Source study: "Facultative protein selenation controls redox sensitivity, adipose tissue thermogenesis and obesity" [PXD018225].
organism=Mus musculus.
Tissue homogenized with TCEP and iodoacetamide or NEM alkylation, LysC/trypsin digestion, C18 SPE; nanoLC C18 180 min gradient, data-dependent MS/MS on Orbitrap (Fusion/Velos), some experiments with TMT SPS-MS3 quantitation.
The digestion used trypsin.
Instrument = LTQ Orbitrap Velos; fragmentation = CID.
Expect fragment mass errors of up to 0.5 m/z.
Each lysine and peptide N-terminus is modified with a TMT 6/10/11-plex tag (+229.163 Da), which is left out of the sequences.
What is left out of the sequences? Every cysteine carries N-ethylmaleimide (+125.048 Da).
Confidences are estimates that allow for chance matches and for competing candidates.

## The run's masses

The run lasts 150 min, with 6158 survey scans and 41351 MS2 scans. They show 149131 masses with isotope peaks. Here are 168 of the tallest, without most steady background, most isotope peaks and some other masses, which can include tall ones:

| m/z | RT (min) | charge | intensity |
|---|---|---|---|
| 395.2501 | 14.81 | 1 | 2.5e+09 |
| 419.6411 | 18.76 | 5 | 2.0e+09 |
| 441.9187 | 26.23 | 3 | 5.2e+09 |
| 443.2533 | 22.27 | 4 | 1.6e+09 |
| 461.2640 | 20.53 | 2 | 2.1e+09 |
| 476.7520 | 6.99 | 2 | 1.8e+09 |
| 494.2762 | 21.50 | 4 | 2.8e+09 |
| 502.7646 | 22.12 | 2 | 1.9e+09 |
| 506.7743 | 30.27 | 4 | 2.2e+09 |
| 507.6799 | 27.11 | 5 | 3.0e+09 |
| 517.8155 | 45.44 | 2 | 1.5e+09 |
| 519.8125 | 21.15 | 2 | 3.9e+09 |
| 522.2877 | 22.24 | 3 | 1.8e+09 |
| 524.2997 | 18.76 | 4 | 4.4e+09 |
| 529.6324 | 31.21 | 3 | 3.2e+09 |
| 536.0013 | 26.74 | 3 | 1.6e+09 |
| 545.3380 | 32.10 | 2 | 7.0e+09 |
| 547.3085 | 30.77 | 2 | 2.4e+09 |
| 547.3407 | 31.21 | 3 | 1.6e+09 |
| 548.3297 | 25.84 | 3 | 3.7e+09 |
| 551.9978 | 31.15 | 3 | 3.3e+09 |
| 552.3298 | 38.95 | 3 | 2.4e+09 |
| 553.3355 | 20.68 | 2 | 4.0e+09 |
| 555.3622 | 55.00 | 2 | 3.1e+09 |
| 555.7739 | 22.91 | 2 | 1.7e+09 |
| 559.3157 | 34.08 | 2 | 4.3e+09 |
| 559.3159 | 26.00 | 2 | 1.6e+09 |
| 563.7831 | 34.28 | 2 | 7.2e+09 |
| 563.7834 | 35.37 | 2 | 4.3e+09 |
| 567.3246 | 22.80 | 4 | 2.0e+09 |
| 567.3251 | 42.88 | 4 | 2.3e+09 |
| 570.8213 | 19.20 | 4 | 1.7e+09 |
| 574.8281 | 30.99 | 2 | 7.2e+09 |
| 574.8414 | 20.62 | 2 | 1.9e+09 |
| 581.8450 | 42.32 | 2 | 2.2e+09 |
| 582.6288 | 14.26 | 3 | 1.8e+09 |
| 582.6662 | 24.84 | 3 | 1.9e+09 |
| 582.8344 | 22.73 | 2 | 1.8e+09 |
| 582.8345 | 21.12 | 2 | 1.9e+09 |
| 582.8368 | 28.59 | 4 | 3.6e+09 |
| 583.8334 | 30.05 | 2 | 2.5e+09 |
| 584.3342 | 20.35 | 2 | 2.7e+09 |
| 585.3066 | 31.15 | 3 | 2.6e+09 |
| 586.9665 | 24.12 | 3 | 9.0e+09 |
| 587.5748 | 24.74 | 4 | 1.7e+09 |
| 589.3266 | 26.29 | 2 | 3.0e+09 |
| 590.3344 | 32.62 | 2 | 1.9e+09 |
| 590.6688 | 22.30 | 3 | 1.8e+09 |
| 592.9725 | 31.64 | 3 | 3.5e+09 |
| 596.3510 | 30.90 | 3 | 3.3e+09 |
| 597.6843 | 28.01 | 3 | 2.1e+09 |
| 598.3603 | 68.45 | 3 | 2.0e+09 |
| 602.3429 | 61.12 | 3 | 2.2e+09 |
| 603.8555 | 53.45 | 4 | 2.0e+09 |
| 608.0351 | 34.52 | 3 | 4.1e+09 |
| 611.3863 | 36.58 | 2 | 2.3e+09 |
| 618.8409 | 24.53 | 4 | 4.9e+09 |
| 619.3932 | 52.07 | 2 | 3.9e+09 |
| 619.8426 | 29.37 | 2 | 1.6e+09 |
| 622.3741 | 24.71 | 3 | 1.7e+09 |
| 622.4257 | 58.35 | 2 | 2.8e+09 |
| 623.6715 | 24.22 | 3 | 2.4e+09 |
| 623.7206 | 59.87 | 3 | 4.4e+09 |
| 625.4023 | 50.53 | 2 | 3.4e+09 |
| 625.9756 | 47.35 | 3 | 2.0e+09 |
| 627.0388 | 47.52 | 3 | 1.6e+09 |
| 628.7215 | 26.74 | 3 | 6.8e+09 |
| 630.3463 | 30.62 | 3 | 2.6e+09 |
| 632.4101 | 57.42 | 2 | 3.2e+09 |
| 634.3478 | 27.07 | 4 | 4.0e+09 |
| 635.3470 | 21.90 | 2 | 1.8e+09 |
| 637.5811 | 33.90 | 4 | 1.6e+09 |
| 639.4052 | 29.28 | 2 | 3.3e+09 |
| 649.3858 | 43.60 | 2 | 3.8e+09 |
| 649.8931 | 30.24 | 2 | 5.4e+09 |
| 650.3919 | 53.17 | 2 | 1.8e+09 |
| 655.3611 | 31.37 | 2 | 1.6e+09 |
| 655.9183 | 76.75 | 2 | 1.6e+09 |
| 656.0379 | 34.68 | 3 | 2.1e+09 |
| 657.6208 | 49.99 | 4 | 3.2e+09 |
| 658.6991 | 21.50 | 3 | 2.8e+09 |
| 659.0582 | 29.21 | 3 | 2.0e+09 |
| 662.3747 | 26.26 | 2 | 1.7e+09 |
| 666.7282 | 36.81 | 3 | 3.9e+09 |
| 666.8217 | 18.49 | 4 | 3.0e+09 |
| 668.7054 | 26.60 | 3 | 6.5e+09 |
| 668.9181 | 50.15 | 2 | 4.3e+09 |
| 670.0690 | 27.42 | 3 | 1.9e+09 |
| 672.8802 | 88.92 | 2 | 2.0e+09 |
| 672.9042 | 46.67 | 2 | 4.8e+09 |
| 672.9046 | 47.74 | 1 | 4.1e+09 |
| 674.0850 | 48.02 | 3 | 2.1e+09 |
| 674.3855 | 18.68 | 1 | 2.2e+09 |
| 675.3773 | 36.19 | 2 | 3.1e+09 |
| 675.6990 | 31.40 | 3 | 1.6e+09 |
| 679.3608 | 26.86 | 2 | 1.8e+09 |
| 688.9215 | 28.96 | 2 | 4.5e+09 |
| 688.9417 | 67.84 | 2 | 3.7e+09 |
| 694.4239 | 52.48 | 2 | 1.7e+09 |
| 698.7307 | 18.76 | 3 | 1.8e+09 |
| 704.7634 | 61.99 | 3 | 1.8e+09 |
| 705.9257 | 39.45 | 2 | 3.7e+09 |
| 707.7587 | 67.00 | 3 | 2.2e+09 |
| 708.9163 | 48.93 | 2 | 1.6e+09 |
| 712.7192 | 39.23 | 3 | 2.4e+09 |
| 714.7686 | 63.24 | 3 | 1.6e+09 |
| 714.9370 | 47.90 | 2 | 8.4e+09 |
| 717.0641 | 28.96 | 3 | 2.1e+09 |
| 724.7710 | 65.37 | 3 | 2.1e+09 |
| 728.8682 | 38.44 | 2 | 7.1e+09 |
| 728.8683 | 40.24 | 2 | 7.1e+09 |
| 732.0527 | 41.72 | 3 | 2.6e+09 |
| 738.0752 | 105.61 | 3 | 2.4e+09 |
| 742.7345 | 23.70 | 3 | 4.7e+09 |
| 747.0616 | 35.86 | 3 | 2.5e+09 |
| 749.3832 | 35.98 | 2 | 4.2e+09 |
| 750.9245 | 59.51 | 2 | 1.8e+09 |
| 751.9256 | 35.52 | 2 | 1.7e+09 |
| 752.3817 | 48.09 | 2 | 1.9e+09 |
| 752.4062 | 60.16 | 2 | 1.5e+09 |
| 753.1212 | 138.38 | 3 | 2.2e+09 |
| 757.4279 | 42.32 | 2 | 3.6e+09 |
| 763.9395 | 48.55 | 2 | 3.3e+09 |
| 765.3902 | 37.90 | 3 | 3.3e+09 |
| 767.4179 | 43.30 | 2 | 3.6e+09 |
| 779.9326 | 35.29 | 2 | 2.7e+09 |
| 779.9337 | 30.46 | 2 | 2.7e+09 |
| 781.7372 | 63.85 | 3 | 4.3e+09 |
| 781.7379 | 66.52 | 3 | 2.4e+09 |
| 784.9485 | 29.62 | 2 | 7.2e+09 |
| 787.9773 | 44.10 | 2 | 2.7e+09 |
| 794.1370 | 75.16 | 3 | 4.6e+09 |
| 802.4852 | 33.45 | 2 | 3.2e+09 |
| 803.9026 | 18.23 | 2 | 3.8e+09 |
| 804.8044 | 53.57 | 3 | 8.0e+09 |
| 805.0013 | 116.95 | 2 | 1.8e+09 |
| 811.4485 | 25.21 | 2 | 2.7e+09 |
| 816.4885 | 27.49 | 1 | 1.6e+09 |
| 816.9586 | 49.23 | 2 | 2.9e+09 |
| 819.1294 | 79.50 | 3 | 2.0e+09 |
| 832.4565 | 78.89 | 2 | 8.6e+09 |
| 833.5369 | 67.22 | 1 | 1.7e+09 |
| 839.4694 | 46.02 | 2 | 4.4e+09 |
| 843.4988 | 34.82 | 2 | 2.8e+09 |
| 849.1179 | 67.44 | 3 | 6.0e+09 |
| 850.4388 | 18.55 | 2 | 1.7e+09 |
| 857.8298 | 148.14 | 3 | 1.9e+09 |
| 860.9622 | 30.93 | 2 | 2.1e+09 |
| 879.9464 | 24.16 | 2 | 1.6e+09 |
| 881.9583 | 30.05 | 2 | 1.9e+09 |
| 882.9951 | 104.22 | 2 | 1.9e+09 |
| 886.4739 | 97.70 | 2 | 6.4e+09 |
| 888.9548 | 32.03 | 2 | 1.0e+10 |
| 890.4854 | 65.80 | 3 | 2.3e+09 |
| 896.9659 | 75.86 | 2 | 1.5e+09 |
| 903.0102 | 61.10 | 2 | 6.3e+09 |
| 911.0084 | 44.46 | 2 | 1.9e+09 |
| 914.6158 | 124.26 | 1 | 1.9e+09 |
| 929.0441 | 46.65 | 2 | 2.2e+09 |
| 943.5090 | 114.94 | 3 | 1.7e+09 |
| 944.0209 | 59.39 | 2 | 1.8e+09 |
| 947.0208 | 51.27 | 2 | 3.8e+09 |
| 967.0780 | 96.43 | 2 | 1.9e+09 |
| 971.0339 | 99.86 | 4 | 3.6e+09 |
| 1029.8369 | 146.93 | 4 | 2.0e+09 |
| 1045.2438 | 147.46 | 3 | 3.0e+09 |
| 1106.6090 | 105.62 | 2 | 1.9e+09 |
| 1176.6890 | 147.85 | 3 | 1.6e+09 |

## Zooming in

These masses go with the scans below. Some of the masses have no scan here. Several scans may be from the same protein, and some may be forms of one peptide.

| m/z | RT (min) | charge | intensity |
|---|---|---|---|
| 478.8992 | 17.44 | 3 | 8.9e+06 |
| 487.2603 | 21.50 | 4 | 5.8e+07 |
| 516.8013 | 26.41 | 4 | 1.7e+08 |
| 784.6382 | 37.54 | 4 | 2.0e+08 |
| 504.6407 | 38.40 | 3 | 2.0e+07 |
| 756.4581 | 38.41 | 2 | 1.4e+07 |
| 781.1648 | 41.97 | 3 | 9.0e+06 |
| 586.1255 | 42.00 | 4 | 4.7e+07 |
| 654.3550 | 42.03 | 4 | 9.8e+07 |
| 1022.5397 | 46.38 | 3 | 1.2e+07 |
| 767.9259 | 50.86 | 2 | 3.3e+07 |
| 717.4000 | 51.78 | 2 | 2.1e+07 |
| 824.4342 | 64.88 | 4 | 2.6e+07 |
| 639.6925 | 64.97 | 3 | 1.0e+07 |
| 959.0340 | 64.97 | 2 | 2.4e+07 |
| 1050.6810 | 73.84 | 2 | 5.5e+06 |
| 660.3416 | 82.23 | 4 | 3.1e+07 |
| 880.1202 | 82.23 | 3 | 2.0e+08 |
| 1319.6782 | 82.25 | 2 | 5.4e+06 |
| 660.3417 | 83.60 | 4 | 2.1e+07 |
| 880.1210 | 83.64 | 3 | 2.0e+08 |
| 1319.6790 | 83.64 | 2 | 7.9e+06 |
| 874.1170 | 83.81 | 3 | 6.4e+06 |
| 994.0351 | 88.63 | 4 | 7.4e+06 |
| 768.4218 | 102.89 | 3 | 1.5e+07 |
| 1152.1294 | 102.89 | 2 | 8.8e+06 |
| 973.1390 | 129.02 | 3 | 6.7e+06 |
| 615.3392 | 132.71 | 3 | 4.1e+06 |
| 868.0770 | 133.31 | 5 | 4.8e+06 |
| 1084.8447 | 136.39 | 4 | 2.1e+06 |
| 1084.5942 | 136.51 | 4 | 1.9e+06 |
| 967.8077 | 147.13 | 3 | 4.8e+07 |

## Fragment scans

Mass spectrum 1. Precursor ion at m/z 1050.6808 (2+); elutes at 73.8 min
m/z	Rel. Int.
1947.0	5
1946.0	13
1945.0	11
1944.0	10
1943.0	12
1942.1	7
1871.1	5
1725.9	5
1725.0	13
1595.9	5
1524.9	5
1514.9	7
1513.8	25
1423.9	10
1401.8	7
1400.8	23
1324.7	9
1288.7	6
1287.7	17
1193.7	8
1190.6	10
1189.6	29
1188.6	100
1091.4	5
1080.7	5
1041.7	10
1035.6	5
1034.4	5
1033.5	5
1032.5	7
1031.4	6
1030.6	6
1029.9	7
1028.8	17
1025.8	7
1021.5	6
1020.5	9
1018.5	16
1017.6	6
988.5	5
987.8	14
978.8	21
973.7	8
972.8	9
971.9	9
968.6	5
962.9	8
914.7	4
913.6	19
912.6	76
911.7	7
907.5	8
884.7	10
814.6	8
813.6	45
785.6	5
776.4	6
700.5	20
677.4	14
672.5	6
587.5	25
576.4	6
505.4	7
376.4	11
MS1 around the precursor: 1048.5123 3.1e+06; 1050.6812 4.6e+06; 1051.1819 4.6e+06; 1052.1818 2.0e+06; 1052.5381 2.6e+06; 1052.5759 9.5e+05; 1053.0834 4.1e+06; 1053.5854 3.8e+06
Assignments:
376.4  y1+ +K
505.4  y2+ +E
576.4  y3+ +A
677.4  y4+ +T
776.4  y5+ +V
907.5  y6+ +M
1020.5  y7+ +L
1188.6  y9+ +PA
1287.7  y10+ +V
1400.8  y11+ +L
1513.8  y12+ +I
587.5  b1+ +K
700.5  b2+ +I
813.6  b3+ +L
912.6  b4+ +V
1080.7  b6+ +PA
1193.7  b7+ +L
1324.7  b8+ +M
1423.9  b9+ +V
1524.9  b10+ +T
1595.9  b11+ +A
1725.0  b12+ +E
672.5  a2+
785.6  a3+
884.7  a4+
1041.7  prec-H2O++
814.6  b3+ isotope
913.6  b4+ isotope
1021.5  y7+ isotope
1189.6  y9+ isotope
1288.7  y10+ isotope
1401.8  y11+ isotope
1514.9  y12+ isotope
1725.9  b12+ isotope
Proposed sequence: KILVPALMVTAEK
Match probability: 0.99
Protein: Bifunctional epoxide hydrolase 2 (Ephx2, P34914)

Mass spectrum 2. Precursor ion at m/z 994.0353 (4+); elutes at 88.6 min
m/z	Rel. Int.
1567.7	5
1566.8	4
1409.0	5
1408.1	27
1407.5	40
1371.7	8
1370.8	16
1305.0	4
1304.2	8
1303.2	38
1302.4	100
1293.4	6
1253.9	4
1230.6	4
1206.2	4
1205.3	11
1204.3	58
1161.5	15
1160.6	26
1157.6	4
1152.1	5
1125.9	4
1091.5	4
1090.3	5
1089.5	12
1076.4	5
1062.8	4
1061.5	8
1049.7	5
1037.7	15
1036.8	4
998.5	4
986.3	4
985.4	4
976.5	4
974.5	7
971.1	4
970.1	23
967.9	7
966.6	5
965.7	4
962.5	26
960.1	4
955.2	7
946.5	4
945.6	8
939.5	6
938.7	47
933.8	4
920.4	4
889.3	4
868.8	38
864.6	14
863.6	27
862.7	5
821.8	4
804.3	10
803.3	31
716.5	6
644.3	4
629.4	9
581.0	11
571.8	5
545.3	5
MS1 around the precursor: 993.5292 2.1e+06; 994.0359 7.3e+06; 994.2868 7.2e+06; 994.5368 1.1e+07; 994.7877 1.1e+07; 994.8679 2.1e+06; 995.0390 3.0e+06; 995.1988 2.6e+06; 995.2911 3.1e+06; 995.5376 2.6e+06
Assignments:
1204.3  y19++
803.3  y19+++
1253.9  y20++ +V
1302.4  y21++ +P
868.8  y21+++
1407.5  y23++ +PL
938.7  y23+++
962.5  y24+++ +A
1037.7  y26+++ +PE
716.5  b5+
863.6  b6+ +F
1089.5  b8+ +PE
1160.6  b9+ +A
581.0  b9++
629.4  b10++ +P
1370.8  b11+ +L
1566.8  b13+ +PV
1061.5  a8+
864.6  b6+ isotope
1090.3  b8+ isotope
1161.5  b9+ isotope
1371.7  b11+ isotope
Proposed sequence: VTGTQFPEAPLPVPCNPNDVSHGYVTVKPGIR
Match probability: 0.90
Protein: Bifunctional epoxide hydrolase 2 (Ephx2, P34914)

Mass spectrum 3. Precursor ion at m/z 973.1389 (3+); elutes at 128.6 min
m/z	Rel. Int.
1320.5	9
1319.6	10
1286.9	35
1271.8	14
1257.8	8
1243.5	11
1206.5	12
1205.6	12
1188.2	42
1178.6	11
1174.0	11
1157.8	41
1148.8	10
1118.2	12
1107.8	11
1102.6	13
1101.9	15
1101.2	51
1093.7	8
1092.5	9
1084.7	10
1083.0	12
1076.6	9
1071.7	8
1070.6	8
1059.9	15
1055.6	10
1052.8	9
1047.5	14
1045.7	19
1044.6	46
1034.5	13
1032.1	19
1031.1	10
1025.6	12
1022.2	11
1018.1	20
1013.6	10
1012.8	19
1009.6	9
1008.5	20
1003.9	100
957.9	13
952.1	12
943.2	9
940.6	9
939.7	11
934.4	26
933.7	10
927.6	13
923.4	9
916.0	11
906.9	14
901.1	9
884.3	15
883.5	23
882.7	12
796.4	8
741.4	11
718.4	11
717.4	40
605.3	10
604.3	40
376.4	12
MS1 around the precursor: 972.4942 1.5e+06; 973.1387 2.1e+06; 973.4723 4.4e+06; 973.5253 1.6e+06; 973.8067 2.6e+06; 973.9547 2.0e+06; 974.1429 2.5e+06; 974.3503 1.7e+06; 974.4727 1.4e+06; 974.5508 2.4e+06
Assignments:
376.4  y1+ +K
604.3  y2+ +C
717.4  y3+ +L
1018.1  y14++
796.4  b6+
883.5  b7+ +S
1319.6  b11+
1044.6  b17++
1101.2  b18++ +L
1157.8  b19++ +L
1271.8  b20++ +C
1148.8  y17++ or b19-H2O++
1206.5  b10+ or y18++
605.3  y2+ isotope
718.4  y3+ isotope
884.3  b7+ isotope
1320.5  b11+ isotope
Proposed sequence: GYGDSSSPPEIEEYAM[+15.9949]ELLCK
Match probability: 0.90
Protein: Bifunctional epoxide hydrolase 2 (Ephx2, P34914)

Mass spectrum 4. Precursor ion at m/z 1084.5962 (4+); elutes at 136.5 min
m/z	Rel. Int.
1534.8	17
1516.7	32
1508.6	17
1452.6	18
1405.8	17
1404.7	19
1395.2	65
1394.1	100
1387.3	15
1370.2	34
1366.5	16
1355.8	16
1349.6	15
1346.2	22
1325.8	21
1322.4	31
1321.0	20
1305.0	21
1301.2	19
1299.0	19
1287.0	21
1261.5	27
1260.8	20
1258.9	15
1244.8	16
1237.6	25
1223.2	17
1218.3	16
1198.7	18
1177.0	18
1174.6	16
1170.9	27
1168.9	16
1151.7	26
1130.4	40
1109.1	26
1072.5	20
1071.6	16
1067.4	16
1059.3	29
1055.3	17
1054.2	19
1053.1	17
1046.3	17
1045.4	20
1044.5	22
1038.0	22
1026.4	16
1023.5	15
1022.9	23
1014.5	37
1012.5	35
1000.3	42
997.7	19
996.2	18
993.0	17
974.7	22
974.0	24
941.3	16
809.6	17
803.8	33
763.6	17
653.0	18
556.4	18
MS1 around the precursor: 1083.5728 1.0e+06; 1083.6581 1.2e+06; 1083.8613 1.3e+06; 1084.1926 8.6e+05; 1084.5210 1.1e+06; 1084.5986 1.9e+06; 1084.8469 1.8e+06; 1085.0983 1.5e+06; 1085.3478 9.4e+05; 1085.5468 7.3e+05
Assignments:
1305.0  y7+
653.0  y7++
803.8  y10++ +GED
1322.4  y29+++
556.4  b4+
1012.5  b9+
1198.7  b10+ +W
1151.7  b18++
1244.8  b19++ +W
1301.2  b20++ +L
1394.1  b22++ +EG
1516.7  b24++ +ED
1321.0  b30+++
809.6  b7-H2O+
1260.8  y15++ or y27+++
Proposed sequence: AAALATVNAWAEQTGMKEWLEGEDLSEELKK
Match probability: 0.99
Protein: Cytoskeleton-associated protein 5 (Ckap5, A2AGT5)

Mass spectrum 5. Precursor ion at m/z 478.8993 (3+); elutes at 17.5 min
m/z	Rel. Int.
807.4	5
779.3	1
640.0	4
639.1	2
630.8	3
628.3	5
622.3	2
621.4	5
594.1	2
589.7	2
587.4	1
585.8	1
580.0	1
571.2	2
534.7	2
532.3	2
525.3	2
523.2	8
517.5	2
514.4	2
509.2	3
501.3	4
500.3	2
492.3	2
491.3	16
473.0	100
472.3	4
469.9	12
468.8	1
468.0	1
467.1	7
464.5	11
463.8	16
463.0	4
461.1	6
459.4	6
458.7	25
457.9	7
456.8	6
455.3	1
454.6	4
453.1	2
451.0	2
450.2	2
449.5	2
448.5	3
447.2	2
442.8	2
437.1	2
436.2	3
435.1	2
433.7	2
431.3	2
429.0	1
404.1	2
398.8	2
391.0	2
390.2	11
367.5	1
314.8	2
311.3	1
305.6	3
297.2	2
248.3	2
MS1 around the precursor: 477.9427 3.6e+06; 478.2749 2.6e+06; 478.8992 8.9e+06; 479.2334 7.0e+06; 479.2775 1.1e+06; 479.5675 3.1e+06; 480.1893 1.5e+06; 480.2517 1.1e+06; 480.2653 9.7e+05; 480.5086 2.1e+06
Assignments:
390.2  y4+
491.3  y5+ +T
628.3  y6+ +H
314.8  y6++
621.4  b2+ +CY
807.4  b3+ +W
523.2  b5++ +HT
630.8  b8++ +GAS
463.8  b4-H2O++
391.0  y4+ isotope
492.3  y5+ isotope
622.3  b2+ isotope
Proposed sequence: CYWHTGASR
Match probability: 0.99
Protein: A-kinase anchor protein 9 (Akap9, Q70FJ1)

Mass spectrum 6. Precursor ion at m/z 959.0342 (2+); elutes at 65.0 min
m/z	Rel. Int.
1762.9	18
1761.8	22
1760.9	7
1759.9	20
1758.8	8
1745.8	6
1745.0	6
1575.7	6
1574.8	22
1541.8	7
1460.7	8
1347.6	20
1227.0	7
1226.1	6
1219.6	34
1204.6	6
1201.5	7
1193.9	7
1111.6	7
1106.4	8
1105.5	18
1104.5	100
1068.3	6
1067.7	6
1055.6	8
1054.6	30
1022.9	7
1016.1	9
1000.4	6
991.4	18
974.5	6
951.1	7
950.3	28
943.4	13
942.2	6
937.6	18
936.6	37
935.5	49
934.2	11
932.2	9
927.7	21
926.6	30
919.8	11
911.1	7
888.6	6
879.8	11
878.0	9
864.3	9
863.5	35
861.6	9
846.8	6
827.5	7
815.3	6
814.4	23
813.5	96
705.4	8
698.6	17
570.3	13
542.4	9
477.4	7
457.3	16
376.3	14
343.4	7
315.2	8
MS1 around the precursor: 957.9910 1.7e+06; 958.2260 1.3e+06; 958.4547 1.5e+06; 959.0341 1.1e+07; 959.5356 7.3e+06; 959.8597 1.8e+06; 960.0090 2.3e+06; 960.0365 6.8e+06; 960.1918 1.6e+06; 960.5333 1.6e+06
Assignments:
376.3  y1+ +K
477.4  y2+ +T
705.4  y3+ +C
863.5  y5+ +GT
991.4  y6+ +Q
1104.5  y7+ +L
1219.6  y8+ +D
1347.6  y9+ +Q
1460.7  y10+ +L
1574.8  y11+ +N
343.4  b1+ +I
457.3  b2+ +N
570.3  b3+ +L
698.6  b4+ +Q
813.5  b5+ +D
926.6  b6+ +L
1054.6  b7+ +Q
1111.6  b8+ +G
1541.8  b11+ +TCT
974.5  y6-NH3+
1201.5  y8-H2O+
315.2  a1+
542.4  a3+
950.3  prec-H2O++
814.4  b5+ isotope
864.3  y5+ isotope
927.7  b6+ isotope
1055.6  b7+ isotope
1105.5  y7+ isotope
1575.7  y11+ isotope
Proposed sequence: INLQDLQGTCTK
Match probability: 0.99
Protein: 3-hydroxy-3-methylglutaryl-coenzyme A reductase (Hmgcr, Q01237)

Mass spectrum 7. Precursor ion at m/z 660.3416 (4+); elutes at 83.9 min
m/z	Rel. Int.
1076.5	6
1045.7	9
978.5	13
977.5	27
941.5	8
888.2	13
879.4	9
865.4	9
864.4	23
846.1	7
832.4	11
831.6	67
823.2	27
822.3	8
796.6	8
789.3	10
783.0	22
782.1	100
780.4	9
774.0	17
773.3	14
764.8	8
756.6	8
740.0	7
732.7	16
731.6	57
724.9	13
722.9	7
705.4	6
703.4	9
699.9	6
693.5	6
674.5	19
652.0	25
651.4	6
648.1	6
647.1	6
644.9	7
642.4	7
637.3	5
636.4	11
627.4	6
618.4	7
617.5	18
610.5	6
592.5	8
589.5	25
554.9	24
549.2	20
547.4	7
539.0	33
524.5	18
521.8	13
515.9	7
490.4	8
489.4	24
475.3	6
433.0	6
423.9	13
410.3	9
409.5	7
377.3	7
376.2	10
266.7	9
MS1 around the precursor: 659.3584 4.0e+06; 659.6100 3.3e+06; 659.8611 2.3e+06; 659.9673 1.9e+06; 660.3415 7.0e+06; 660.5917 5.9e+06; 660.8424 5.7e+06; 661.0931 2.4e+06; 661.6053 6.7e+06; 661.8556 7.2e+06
Assignments:
266.7  y2++ +KR
410.3  y5++ +DGD
524.5  y7++ +LD
617.5  y8++ +W
674.5  y9++ +N
731.6  y10++ +N
782.1  y11++ +T
521.8  y11+++
831.6  y12++ +V
554.9  y12+++
888.2  y13++ +I
592.5  y13+++
636.4  b4+
864.4  b5+ +C
977.5  b6+ +I
1076.5  b7+ +V
539.0  b7++
703.4  b10++ +TNN
796.6  b11++ +W
865.4  b5+ isotope
978.5  b6+ isotope
Proposed sequence: GFTTCIVTNNWLDDGDKR
Match probability: 0.99
Protein: Bifunctional epoxide hydrolase 2 (Ephx2, P34914)

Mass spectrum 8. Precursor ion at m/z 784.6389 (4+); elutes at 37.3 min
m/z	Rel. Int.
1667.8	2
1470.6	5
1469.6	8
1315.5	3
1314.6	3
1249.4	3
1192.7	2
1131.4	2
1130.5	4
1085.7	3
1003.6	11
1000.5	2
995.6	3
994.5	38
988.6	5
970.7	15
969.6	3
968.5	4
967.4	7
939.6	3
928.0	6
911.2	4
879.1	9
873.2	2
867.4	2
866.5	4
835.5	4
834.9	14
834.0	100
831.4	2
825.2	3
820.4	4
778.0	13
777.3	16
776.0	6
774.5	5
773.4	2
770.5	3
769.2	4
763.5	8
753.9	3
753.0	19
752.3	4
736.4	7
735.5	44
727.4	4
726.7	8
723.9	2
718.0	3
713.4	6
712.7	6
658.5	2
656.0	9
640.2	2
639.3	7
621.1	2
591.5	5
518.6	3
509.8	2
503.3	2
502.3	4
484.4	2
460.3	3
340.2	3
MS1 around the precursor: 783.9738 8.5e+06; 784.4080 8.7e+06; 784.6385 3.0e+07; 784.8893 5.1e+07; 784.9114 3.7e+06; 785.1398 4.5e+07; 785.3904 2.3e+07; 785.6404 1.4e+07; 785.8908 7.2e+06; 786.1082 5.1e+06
Assignments: no ion series assigned
Proposed sequence: none found

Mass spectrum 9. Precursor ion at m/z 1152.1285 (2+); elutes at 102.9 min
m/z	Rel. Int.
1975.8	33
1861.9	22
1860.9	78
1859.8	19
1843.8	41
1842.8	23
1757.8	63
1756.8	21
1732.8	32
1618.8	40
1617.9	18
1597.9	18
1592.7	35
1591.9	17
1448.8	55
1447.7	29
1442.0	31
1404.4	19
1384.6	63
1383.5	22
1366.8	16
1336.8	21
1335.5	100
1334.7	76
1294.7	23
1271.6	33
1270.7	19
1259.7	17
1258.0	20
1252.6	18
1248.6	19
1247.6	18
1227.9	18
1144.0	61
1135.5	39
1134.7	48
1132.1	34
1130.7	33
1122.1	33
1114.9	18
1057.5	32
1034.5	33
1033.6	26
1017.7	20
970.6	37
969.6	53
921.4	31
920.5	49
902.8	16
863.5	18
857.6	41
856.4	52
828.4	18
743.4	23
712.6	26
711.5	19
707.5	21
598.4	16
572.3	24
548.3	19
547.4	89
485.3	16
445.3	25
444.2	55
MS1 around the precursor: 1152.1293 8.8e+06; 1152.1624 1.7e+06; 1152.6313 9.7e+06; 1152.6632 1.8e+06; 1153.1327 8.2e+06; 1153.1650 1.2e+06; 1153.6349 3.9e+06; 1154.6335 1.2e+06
Assignments:
547.4  y5+
863.5  y8+ +SND
920.5  y9+ +G
1033.6  y10+ +L
1247.6  y12+ +TL
1334.7  y13+ +S
1447.7  y14+ +I
1617.9  y16+ +GI
444.2  b2+ +VD
572.3  b3+ +Q
743.4  b5+ +NG
856.4  b6+ +I
969.6  b7+ +I
1270.7  b10+ +STL
1756.8  b15+
1252.6  b10-H2O+
1366.8  b11-NH3+
1144.0  prec-NH3++
548.3  y5+ isotope
921.4  y9+ isotope
970.6  b7+ isotope
Proposed sequence: VDQNGIISTLLGSNDLTSAR
Match probability: 0.99
Protein: Teneurin-4 (Tenm4, Q3UHK6) (or a close relative)

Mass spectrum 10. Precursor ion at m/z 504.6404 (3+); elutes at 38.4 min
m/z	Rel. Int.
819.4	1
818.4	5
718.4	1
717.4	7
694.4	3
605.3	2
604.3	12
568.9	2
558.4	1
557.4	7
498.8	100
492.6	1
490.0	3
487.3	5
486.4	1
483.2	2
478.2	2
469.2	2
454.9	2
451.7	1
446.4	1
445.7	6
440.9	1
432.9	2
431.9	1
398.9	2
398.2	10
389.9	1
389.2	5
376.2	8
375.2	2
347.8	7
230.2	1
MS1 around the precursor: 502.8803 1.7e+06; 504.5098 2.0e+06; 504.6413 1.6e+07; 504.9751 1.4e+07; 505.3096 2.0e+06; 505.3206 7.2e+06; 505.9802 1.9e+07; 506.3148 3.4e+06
Assignments:
376.2  y1+ +K
604.3  y2+ +C
717.4  y3+ +L
818.4  y4+ +T
557.4  b3+ +TLL
694.4  b4+ +H
347.8  b4++
398.2  b5++ +T
454.9  b6++ +L
469.2  y5-H2O++
445.7  b6-H2O++
498.8  prec-H2O+++
558.4  b3+ isotope
605.3  y2+ isotope
718.4  y3+ isotope
819.4  y4+ isotope
Proposed sequence: TLLHTLCK
Match probability: 0.99
Protein: Cytoskeleton-associated protein 5 (Ckap5, A2AGT5)

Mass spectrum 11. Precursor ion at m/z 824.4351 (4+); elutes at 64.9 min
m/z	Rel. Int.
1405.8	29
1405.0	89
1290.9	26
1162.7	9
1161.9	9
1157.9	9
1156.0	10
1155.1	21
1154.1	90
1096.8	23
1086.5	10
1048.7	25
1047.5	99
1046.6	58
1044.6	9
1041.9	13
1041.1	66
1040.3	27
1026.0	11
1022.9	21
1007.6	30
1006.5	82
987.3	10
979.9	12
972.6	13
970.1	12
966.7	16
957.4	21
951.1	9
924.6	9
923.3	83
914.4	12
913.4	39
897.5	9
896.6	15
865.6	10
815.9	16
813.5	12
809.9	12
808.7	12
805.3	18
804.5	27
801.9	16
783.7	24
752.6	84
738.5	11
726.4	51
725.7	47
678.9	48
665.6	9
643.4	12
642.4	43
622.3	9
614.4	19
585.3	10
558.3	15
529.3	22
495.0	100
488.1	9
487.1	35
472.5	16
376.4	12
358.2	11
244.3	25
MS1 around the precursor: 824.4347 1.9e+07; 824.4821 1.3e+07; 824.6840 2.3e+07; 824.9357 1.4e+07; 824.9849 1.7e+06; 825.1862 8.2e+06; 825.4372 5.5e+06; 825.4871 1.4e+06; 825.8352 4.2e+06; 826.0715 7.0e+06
Assignments:
244.3  y4++
495.0  y9++
725.7  y13++
783.7  y14++ +D
896.6  y16++ +PE
970.1  y17++ +F
1161.9  y21++
913.4  y23+++ +GK
358.2  b2+ +GA
558.3  b4+ +AE
972.6  b6+ +GK
622.3  b9++ +PSS
678.9  b10++ +L
752.6  b11++ +F
865.6  b13++ +PE
923.3  b14++ +D
966.7  b15++ +S
1040.3  b16++ +F
1096.8  b17++ +I
1154.1  b18++ +D
1290.9  b21++ +SGE
1405.0  b23++ +ID
1041.1  b26+++ +VGR
585.3  y5-NH3+
1086.5  y10-NH3+
487.1  y4+ or b6++
Proposed sequence: GAAEGKPSSLFPEDSFIDSGEIDVGRR
Match probability: 0.99
Protein: Teneurin-4 (Tenm4, Q3UHK6)

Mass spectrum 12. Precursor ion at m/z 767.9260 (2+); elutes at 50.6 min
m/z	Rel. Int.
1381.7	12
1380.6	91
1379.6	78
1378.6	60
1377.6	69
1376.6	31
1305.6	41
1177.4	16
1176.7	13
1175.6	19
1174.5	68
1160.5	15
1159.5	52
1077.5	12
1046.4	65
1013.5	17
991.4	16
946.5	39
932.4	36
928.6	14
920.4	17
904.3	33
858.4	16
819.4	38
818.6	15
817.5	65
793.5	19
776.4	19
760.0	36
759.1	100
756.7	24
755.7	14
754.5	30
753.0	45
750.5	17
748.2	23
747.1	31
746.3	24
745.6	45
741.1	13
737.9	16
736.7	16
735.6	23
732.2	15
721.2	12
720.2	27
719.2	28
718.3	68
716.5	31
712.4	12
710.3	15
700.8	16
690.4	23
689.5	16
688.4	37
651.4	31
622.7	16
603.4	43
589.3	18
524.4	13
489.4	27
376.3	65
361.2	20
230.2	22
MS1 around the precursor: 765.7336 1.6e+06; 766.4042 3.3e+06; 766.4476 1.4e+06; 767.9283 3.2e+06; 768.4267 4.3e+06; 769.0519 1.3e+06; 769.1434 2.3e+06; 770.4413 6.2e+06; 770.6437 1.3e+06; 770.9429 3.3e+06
Assignments:
376.3  y1+ +K
489.4  y2+ +L
603.4  y3+ +N
716.5  y4+ +L
817.5  y5+ +T
946.5  y6+ +E
1174.5  y7+ +C
361.2  b1+ +M
589.3  b2+ +C
718.3  b3+ +E
819.4  b4+ +T
932.4  b5+ +L
1046.4  b6+ +N
1159.5  b7+ +L
928.6  y6-H2O+
690.4  a3+
759.1  prec-H2O++
719.2  b3+ isotope
818.6  y5+ isotope
1160.5  b7+ isotope
1175.6  y7+ isotope
Proposed sequence: MCETLNLK
Match probability: 0.99
Protein: Signal transducer and transcription activator 6 (Stat6, P52633)

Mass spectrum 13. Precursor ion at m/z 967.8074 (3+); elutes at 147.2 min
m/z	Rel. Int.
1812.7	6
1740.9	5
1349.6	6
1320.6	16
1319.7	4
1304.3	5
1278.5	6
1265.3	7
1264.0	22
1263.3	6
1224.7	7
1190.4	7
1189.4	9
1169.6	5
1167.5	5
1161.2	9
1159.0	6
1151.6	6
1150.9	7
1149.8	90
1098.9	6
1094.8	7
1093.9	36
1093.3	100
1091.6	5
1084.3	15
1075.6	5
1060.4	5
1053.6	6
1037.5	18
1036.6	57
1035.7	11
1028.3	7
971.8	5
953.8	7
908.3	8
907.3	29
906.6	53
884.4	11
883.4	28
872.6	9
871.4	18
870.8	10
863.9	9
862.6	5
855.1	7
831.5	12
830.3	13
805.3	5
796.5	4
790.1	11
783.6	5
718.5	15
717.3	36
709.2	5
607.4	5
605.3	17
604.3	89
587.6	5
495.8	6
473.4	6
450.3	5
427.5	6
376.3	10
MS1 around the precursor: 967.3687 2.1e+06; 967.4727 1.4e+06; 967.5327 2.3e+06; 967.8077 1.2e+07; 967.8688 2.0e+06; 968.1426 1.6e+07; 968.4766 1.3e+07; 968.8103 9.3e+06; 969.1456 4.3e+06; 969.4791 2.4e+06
Relative to scan 3, this peptide measures about 15.99 Da lighter. The peaks in common include scan 3's b6+, b7+, b11+, y1+, y2+ and y3+. Moved by the same mass, divided by the ion's charge: scan 3's b17++ to 1036.6, b18++ to 1093.3, b19++ to 1149.8, b20++ to 1264.0.
Assignments:
376.3  y1+ +K
604.3  y2+ +C
717.3  y3+ +L
830.3  y4+ +L
1053.6  y15++
450.3  b2+ +GY
709.2  b5+ +GDS
796.5  b6+ +S
883.4  b7+ +S
1319.7  b11+
1740.9  b14+ +EEY
871.4  b14++
906.6  b15++ +A
971.8  b16++ +M
1036.6  b17++ +E
1093.3  b18++ +L
1149.8  b19++ +L
1264.0  b20++ +C
1189.4  y18-H2O++ or y18-NH3++
605.3  y2+ isotope
718.5  y3+ isotope
884.4  b7+ isotope
Proposed sequence: GYGDSSSPPEIEEYAMELLCK
Match probability: 0.99
Protein: Bifunctional epoxide hydrolase 2 (Ephx2, P34914)

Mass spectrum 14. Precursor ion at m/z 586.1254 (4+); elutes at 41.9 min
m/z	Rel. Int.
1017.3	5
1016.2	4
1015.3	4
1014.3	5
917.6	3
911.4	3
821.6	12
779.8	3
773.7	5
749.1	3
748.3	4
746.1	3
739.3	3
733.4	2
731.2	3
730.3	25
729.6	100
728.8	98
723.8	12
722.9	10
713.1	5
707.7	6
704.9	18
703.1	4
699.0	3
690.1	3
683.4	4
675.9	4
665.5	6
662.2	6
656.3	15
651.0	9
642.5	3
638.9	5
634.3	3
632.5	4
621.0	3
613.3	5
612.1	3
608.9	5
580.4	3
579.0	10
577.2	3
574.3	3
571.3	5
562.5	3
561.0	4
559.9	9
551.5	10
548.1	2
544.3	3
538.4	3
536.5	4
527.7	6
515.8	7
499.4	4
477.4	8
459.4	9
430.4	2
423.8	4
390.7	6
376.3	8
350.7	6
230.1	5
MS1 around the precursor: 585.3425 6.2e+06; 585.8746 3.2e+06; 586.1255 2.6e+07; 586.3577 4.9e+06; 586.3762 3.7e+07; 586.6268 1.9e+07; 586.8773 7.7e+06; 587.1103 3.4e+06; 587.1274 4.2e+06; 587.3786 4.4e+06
Assignments:
376.3  y1+ +K
733.4  y2+ +K
917.6  y4+ +AL
459.4  y4++
551.5  y6++ +AI
651.0  y8++ +QA
821.6  y11++ +PML
430.4  b2+ +SI
544.3  b3+ +N
713.1  b11++
656.3  b10++ or b14+++
Proposed sequence: SINRPMLQAAIALKK
Match probability: 0.99
Protein: Bifunctional epoxide hydrolase 2 (Ephx2, P34914)

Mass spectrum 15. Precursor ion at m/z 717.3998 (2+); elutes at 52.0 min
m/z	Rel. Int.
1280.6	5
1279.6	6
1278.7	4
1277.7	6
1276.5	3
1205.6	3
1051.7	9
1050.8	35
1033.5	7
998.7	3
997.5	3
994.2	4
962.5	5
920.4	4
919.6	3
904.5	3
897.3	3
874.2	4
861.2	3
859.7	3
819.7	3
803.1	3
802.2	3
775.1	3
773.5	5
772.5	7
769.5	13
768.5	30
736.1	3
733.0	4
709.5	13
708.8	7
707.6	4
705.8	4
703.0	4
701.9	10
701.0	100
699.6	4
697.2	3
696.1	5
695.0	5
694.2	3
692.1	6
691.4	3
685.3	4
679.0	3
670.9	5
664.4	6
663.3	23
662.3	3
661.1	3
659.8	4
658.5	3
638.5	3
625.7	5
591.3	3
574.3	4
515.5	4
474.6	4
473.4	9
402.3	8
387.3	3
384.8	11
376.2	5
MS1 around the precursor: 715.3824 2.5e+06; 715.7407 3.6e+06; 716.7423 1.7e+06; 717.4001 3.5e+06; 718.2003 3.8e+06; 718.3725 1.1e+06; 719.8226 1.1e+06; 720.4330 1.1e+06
Assignments:
473.4  y2+ +PK
772.5  y4+ +AC
919.6  y5+ +F
574.3  y7++ +DL
402.3  b2+ +GD
515.5  b3+ +L
474.6  y2+ isotope
Proposed sequence: GDLFACPK
Match probability: 0.99
Protein: ADP-ribose glycohydrolase OARD1 (Oard1, Q8R5F3)

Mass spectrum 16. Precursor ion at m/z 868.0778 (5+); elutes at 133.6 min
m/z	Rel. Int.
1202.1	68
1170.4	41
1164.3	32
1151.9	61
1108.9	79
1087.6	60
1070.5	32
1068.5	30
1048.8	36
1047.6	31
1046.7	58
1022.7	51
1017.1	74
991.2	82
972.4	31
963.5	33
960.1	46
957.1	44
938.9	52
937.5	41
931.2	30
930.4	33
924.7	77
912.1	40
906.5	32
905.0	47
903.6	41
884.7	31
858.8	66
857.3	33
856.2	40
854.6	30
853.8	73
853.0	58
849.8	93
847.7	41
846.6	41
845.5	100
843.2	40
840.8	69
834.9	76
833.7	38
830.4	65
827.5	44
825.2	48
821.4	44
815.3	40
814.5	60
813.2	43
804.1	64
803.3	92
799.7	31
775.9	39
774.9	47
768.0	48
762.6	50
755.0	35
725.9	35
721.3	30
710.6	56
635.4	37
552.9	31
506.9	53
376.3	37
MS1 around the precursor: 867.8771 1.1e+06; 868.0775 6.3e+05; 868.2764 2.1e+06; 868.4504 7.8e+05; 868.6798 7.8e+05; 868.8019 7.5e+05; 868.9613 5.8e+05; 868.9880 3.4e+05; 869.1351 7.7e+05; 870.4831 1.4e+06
Assignments:
376.3  y1+ +K
827.5  b7+
843.2  b15++
1151.9  b18++ +MKE
Proposed sequence: AAALATVNAWAEQTGMKEWLEGEDLSEELKK isolated at M+1
Match probability: 0.98
Protein: Cytoskeleton-associated protein 5 (Ckap5, A2AGT5)

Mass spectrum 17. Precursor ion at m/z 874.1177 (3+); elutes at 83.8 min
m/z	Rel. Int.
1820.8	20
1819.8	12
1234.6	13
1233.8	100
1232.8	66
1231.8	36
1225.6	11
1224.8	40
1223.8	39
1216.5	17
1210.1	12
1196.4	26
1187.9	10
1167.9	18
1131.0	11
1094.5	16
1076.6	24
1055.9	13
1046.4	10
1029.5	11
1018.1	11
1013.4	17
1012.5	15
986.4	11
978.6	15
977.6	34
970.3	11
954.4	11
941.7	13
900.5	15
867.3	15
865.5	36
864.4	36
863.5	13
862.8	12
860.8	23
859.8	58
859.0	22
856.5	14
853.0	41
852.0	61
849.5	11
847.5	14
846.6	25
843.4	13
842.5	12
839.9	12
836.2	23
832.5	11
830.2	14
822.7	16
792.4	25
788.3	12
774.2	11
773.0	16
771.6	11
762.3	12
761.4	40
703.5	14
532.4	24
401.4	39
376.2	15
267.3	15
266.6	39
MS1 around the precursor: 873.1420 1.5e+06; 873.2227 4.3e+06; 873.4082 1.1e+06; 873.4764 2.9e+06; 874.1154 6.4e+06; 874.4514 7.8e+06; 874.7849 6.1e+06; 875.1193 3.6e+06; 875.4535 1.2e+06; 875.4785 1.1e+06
Assignments:
532.4  y2+ +KR
266.6  y2++
401.4  y5++ +D[-18.0106]GD
1029.5  y7+ +LD
773.0  y11++
822.7  y12++ +V
1094.5  y16++
1167.9  y17++ +F
864.4  b5+
977.6  b6+ +I
1076.6  b7+ +V
703.5  b10++ +TNN
1819.8  b13+ +WLD
1223.8  b17++
1012.5  y7-NH3+
846.6  b5-H2O+
847.5  b5-H2O+ isotope
978.6  b6+ isotope
Proposed sequence: GFTTCIVTNNWLDD[-18.0106]GDKR
Match probability: 0.40
Not ruled out: GFTTCIVTNNWLDDGD[-18.0106]KR 0.40; GFTTCIVTNNWLD[-18.0106]DGDKR 0.10
Too few site-determining ions to place the modification firmly.
Protein: Bifunctional epoxide hydrolase 2 (Ephx2, P34914)

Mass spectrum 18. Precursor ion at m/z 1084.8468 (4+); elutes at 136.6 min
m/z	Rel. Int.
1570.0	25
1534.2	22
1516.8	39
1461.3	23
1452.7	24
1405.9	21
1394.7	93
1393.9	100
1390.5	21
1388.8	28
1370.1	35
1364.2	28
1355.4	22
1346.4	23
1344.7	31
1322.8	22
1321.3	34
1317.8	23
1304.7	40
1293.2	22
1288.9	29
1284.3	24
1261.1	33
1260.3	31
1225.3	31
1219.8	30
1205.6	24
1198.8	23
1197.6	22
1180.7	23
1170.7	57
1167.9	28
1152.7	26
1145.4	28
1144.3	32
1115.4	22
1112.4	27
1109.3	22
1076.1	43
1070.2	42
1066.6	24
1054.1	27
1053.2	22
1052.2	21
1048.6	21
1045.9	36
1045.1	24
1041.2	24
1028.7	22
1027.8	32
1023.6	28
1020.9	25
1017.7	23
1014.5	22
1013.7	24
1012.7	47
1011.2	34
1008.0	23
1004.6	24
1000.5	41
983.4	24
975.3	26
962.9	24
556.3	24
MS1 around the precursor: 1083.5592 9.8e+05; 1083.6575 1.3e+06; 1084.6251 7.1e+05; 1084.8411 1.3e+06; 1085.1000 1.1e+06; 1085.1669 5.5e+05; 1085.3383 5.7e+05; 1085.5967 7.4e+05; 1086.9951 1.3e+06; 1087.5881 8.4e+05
Assignments:
1304.7  y7+
1534.2  y20++
556.3  b4+
1012.7  b9+
1198.8  b10+ +W
1180.7  b10-H2O+
1170.7  y24+++ or a10+
1261.1  y15++ or y27+++
1013.7  b9+ isotope
Proposed sequence: AAALATVNAWAEQTGMKEWLEGEDLSEELKK isolated at M+1
Match probability: 0.35
Protein: Cytoskeleton-associated protein 5 (Ckap5, A2AGT5), if the peptide is right

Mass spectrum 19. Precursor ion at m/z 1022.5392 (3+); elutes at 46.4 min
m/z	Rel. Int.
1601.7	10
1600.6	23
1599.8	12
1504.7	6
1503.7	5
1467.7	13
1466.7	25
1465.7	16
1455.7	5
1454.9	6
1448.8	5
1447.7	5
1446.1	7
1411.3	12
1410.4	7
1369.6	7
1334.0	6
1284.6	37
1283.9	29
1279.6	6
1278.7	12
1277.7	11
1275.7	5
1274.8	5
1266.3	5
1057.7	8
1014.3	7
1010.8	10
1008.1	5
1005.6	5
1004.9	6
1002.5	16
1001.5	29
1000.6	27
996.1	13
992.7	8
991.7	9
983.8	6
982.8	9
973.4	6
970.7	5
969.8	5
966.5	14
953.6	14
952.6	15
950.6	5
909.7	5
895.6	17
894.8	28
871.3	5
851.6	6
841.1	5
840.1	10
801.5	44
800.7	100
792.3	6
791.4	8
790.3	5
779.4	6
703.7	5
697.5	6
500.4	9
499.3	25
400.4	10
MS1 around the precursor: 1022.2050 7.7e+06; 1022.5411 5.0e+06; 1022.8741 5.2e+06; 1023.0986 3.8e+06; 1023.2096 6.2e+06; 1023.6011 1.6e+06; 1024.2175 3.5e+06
Assignments:
790.3  y7+
1000.6  y9+ +PL
1599.8  y16+
800.7  y16++
894.8  y18++ +ST
1283.9  y26++
400.4  b2+ +VA
499.3  b3+ +V
697.5  b5+ +PT
851.6  b7+ +GP
952.6  b8+ +T
1277.7  b11+ +PLD
1465.7  b13+ +ST
1410.4  b27++
791.4  y16-H2O++
1447.7  b13-H2O+
500.4  b3+ isotope
1278.7  b11+ isotope
Proposed sequence: VAVPTGPTPLDSTPPGGGPHPLTGQEEAR isolated at M+1
Match probability: 0.65
Not ruled out: VAVPTGPTPLDSTPPGGGPHPLTGQ[+0.9840]EEAR 0.15
Either deamidation, or the instrument picked a heavier isotope.
Protein: Ubiquitin carboxyl-terminal hydrolase 19 (Usp19, Q3UJD6)

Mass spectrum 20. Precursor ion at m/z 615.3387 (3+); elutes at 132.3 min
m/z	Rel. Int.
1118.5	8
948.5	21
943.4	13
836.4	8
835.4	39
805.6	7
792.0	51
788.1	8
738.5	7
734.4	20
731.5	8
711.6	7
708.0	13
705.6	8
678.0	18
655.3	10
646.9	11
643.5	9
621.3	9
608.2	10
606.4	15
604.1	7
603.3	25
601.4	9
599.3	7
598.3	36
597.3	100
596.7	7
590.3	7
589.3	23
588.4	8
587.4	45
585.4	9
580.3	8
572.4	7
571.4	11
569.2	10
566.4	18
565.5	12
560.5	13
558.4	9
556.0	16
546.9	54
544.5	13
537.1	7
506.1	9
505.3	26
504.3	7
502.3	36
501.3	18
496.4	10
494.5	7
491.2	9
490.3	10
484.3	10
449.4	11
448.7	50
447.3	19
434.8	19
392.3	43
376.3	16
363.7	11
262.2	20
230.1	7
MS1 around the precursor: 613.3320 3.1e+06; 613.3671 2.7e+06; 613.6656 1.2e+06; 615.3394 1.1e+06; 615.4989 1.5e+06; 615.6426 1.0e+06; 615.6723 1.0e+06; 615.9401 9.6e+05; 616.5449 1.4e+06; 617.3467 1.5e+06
Assignments:
262.2  y2+ +SR
490.3  y4+ +LD
621.3  y5+ +M
734.4  y6+ +L
948.5  y8+ +IT
1118.5  y10+ +GL
589.3  b3+ +DLM
363.7  b4++ +H
392.3  b5++ +G
448.7  b6++ +L
505.3  b7++ +I
556.0  b8++ +T
678.0  b10++ +LM
792.0  b12++ +LD
571.4  b3-H2O+
496.4  b7-H2O++
546.9  b8-H2O++
603.3  y5-H2O+ or b9-H2O++
835.4  y7+ or b13++
590.3  b3+ isotope
Proposed sequence: DLMHGLITLMLDSR
Match probability: 0.99
Protein: Cytoskeleton-associated protein 5 (Ckap5, A2AGT5)

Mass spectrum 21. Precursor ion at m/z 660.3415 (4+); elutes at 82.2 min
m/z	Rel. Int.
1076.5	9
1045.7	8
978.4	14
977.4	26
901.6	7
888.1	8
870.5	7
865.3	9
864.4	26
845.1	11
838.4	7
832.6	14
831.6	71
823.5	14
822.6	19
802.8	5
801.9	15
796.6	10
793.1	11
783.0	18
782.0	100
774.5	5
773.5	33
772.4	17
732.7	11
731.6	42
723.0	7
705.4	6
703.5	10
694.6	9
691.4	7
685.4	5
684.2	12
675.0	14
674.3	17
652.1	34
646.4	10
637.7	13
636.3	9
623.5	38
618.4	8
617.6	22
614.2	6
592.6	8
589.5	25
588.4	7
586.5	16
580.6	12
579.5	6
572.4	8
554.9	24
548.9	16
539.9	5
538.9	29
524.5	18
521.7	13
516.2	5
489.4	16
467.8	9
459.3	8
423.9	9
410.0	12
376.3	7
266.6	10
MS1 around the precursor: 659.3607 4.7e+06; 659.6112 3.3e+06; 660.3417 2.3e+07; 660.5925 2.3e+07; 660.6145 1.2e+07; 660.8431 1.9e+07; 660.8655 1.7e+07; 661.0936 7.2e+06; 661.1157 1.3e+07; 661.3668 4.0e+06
The same precursor as scan 7, but 2 min earlier. Recurring here: scan 7's y9++, y10++, y11++, y11+++, y12++, y12+++, y13++ and y13+++.
Assignments:
467.8  y6++
524.5  y7++ +L
617.6  y8++ +W
674.3  y9++ +N
731.6  y10++ +N
782.0  y11++ +T
521.7  y11+++
831.6  y12++ +V
554.9  y12+++
888.1  y13++ +I
592.6  y13+++
636.3  b4+
864.4  b5+ +C
977.4  b6+ +I
1076.5  b7+ +V
646.4  b9++ +TN
703.5  b10++ +N
796.6  b11++ +W
694.6  b10-H2O++
901.6  b13-H2O++
865.3  b5+ isotope
978.4  b6+ isotope
Proposed sequence: GFTTCIVTNNWLDDGDKR
Match probability: 0.99
Protein: Bifunctional epoxide hydrolase 2 (Ephx2, P34914)

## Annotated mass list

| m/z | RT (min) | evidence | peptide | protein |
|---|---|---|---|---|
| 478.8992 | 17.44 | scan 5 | CYWHTGASR | Akap9 |
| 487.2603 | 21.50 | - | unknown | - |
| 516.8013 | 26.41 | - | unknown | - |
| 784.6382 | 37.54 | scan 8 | unknown | - |
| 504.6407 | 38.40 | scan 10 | TLLHTLCK | Ckap5 |
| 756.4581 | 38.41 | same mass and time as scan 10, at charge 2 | TLLHTLCK | Ckap5 |
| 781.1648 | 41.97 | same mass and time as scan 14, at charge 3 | SINRPMLQAAIALKK | Ephx2 |
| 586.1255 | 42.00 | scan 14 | SINRPMLQAAIALKK | Ephx2 |
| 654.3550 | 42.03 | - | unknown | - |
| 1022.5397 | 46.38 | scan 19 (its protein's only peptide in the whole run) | VAVPTGPTPLDSTPPGGGPHPLTGQEEAR isolated at M+1 (uncertain) | Usp19 (rests on one peptide) |
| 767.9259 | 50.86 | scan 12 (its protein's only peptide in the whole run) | MCETLNLK | Stat6 (rests on one peptide) |
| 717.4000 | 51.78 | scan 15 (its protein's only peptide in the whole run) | GDLFACPK | Oard1 (rests on one peptide) |
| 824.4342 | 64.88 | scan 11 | GAAEGKPSSLFPEDSFIDSGEIDVGRR | Tenm4 |
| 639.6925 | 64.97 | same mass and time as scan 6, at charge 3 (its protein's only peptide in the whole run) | INLQDLQGTCTK | Hmgcr (rests on one peptide) |
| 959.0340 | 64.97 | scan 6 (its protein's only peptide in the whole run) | INLQDLQGTCTK | Hmgcr (rests on one peptide) |
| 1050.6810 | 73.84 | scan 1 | KILVPALMVTAEK | Ephx2 |
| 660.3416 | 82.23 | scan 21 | GFTTCIVTNNWLDDGDKR | Ephx2 |
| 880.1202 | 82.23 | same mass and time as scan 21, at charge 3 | GFTTCIVTNNWLDDGDKR | Ephx2 |
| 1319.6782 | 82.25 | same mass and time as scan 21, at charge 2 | GFTTCIVTNNWLDDGDKR | Ephx2 |
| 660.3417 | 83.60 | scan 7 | GFTTCIVTNNWLDDGDKR | Ephx2 |
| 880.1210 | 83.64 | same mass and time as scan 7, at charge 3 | GFTTCIVTNNWLDDGDKR | Ephx2 |
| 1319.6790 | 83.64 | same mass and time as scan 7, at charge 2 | GFTTCIVTNNWLDDGDKR | Ephx2 |
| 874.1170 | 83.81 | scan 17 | GFTTCIVTNNWLDD[-18.0106]GDKR (site uncertain) | Ephx2 |
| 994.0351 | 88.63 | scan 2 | VTGTQFPEAPLPVPCNPNDVSHGYVTVKPGIR | Ephx2 |
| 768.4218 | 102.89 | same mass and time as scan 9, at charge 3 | VDQNGIISTLLGSNDLTSAR | Tenm4 (or a close relative) |
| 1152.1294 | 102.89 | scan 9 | VDQNGIISTLLGSNDLTSAR | Tenm4 (or a close relative) |
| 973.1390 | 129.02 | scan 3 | GYGDSSSPPEIEEYAM[+15.9949]ELLCK | Ephx2 |
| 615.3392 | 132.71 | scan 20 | DLMHGLITLMLDSR | Ckap5 |
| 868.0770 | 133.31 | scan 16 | AAALATVNAWAEQTGMKEWLEGEDLSEELKK isolated at M+1 | Ckap5 |
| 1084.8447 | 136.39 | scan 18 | AAALATVNAWAEQTGMKEWLEGEDLSEELKK isolated at M+1 (only a guess) | Ckap5, if the peptide is right |
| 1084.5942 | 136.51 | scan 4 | AAALATVNAWAEQTGMKEWLEGEDLSEELKK | Ckap5 |
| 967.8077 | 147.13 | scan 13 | GYGDSSSPPEIEEYAMELLCK | Ephx2 |

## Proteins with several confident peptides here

- Scans 1, 2, 3, 7, 13, 14, 17 and 21: 5 peptides of Bifunctional epoxide hydrolase 2 (Ephx2, P34914). These scans cover residues 100-114, 116-133, 216-247, 293-313 and 482-494 of its 554 residues.
- Scans 4, 10, 16 and 20: 3 peptides of Cytoskeleton-associated protein 5 (Ckap5, A2AGT5). These scans cover residues 959-989, 1641-1654 and 1762-1769 of its 2032 residues. Scan 18 may belong here too.
- Scans 9 and 11: 2 peptides of Teneurin-4 (Tenm4, Q3UHK6). These scans cover residues 417-443 and 1374-1393 of its 2771 residues. 1 of the peptides could also come from a close relative.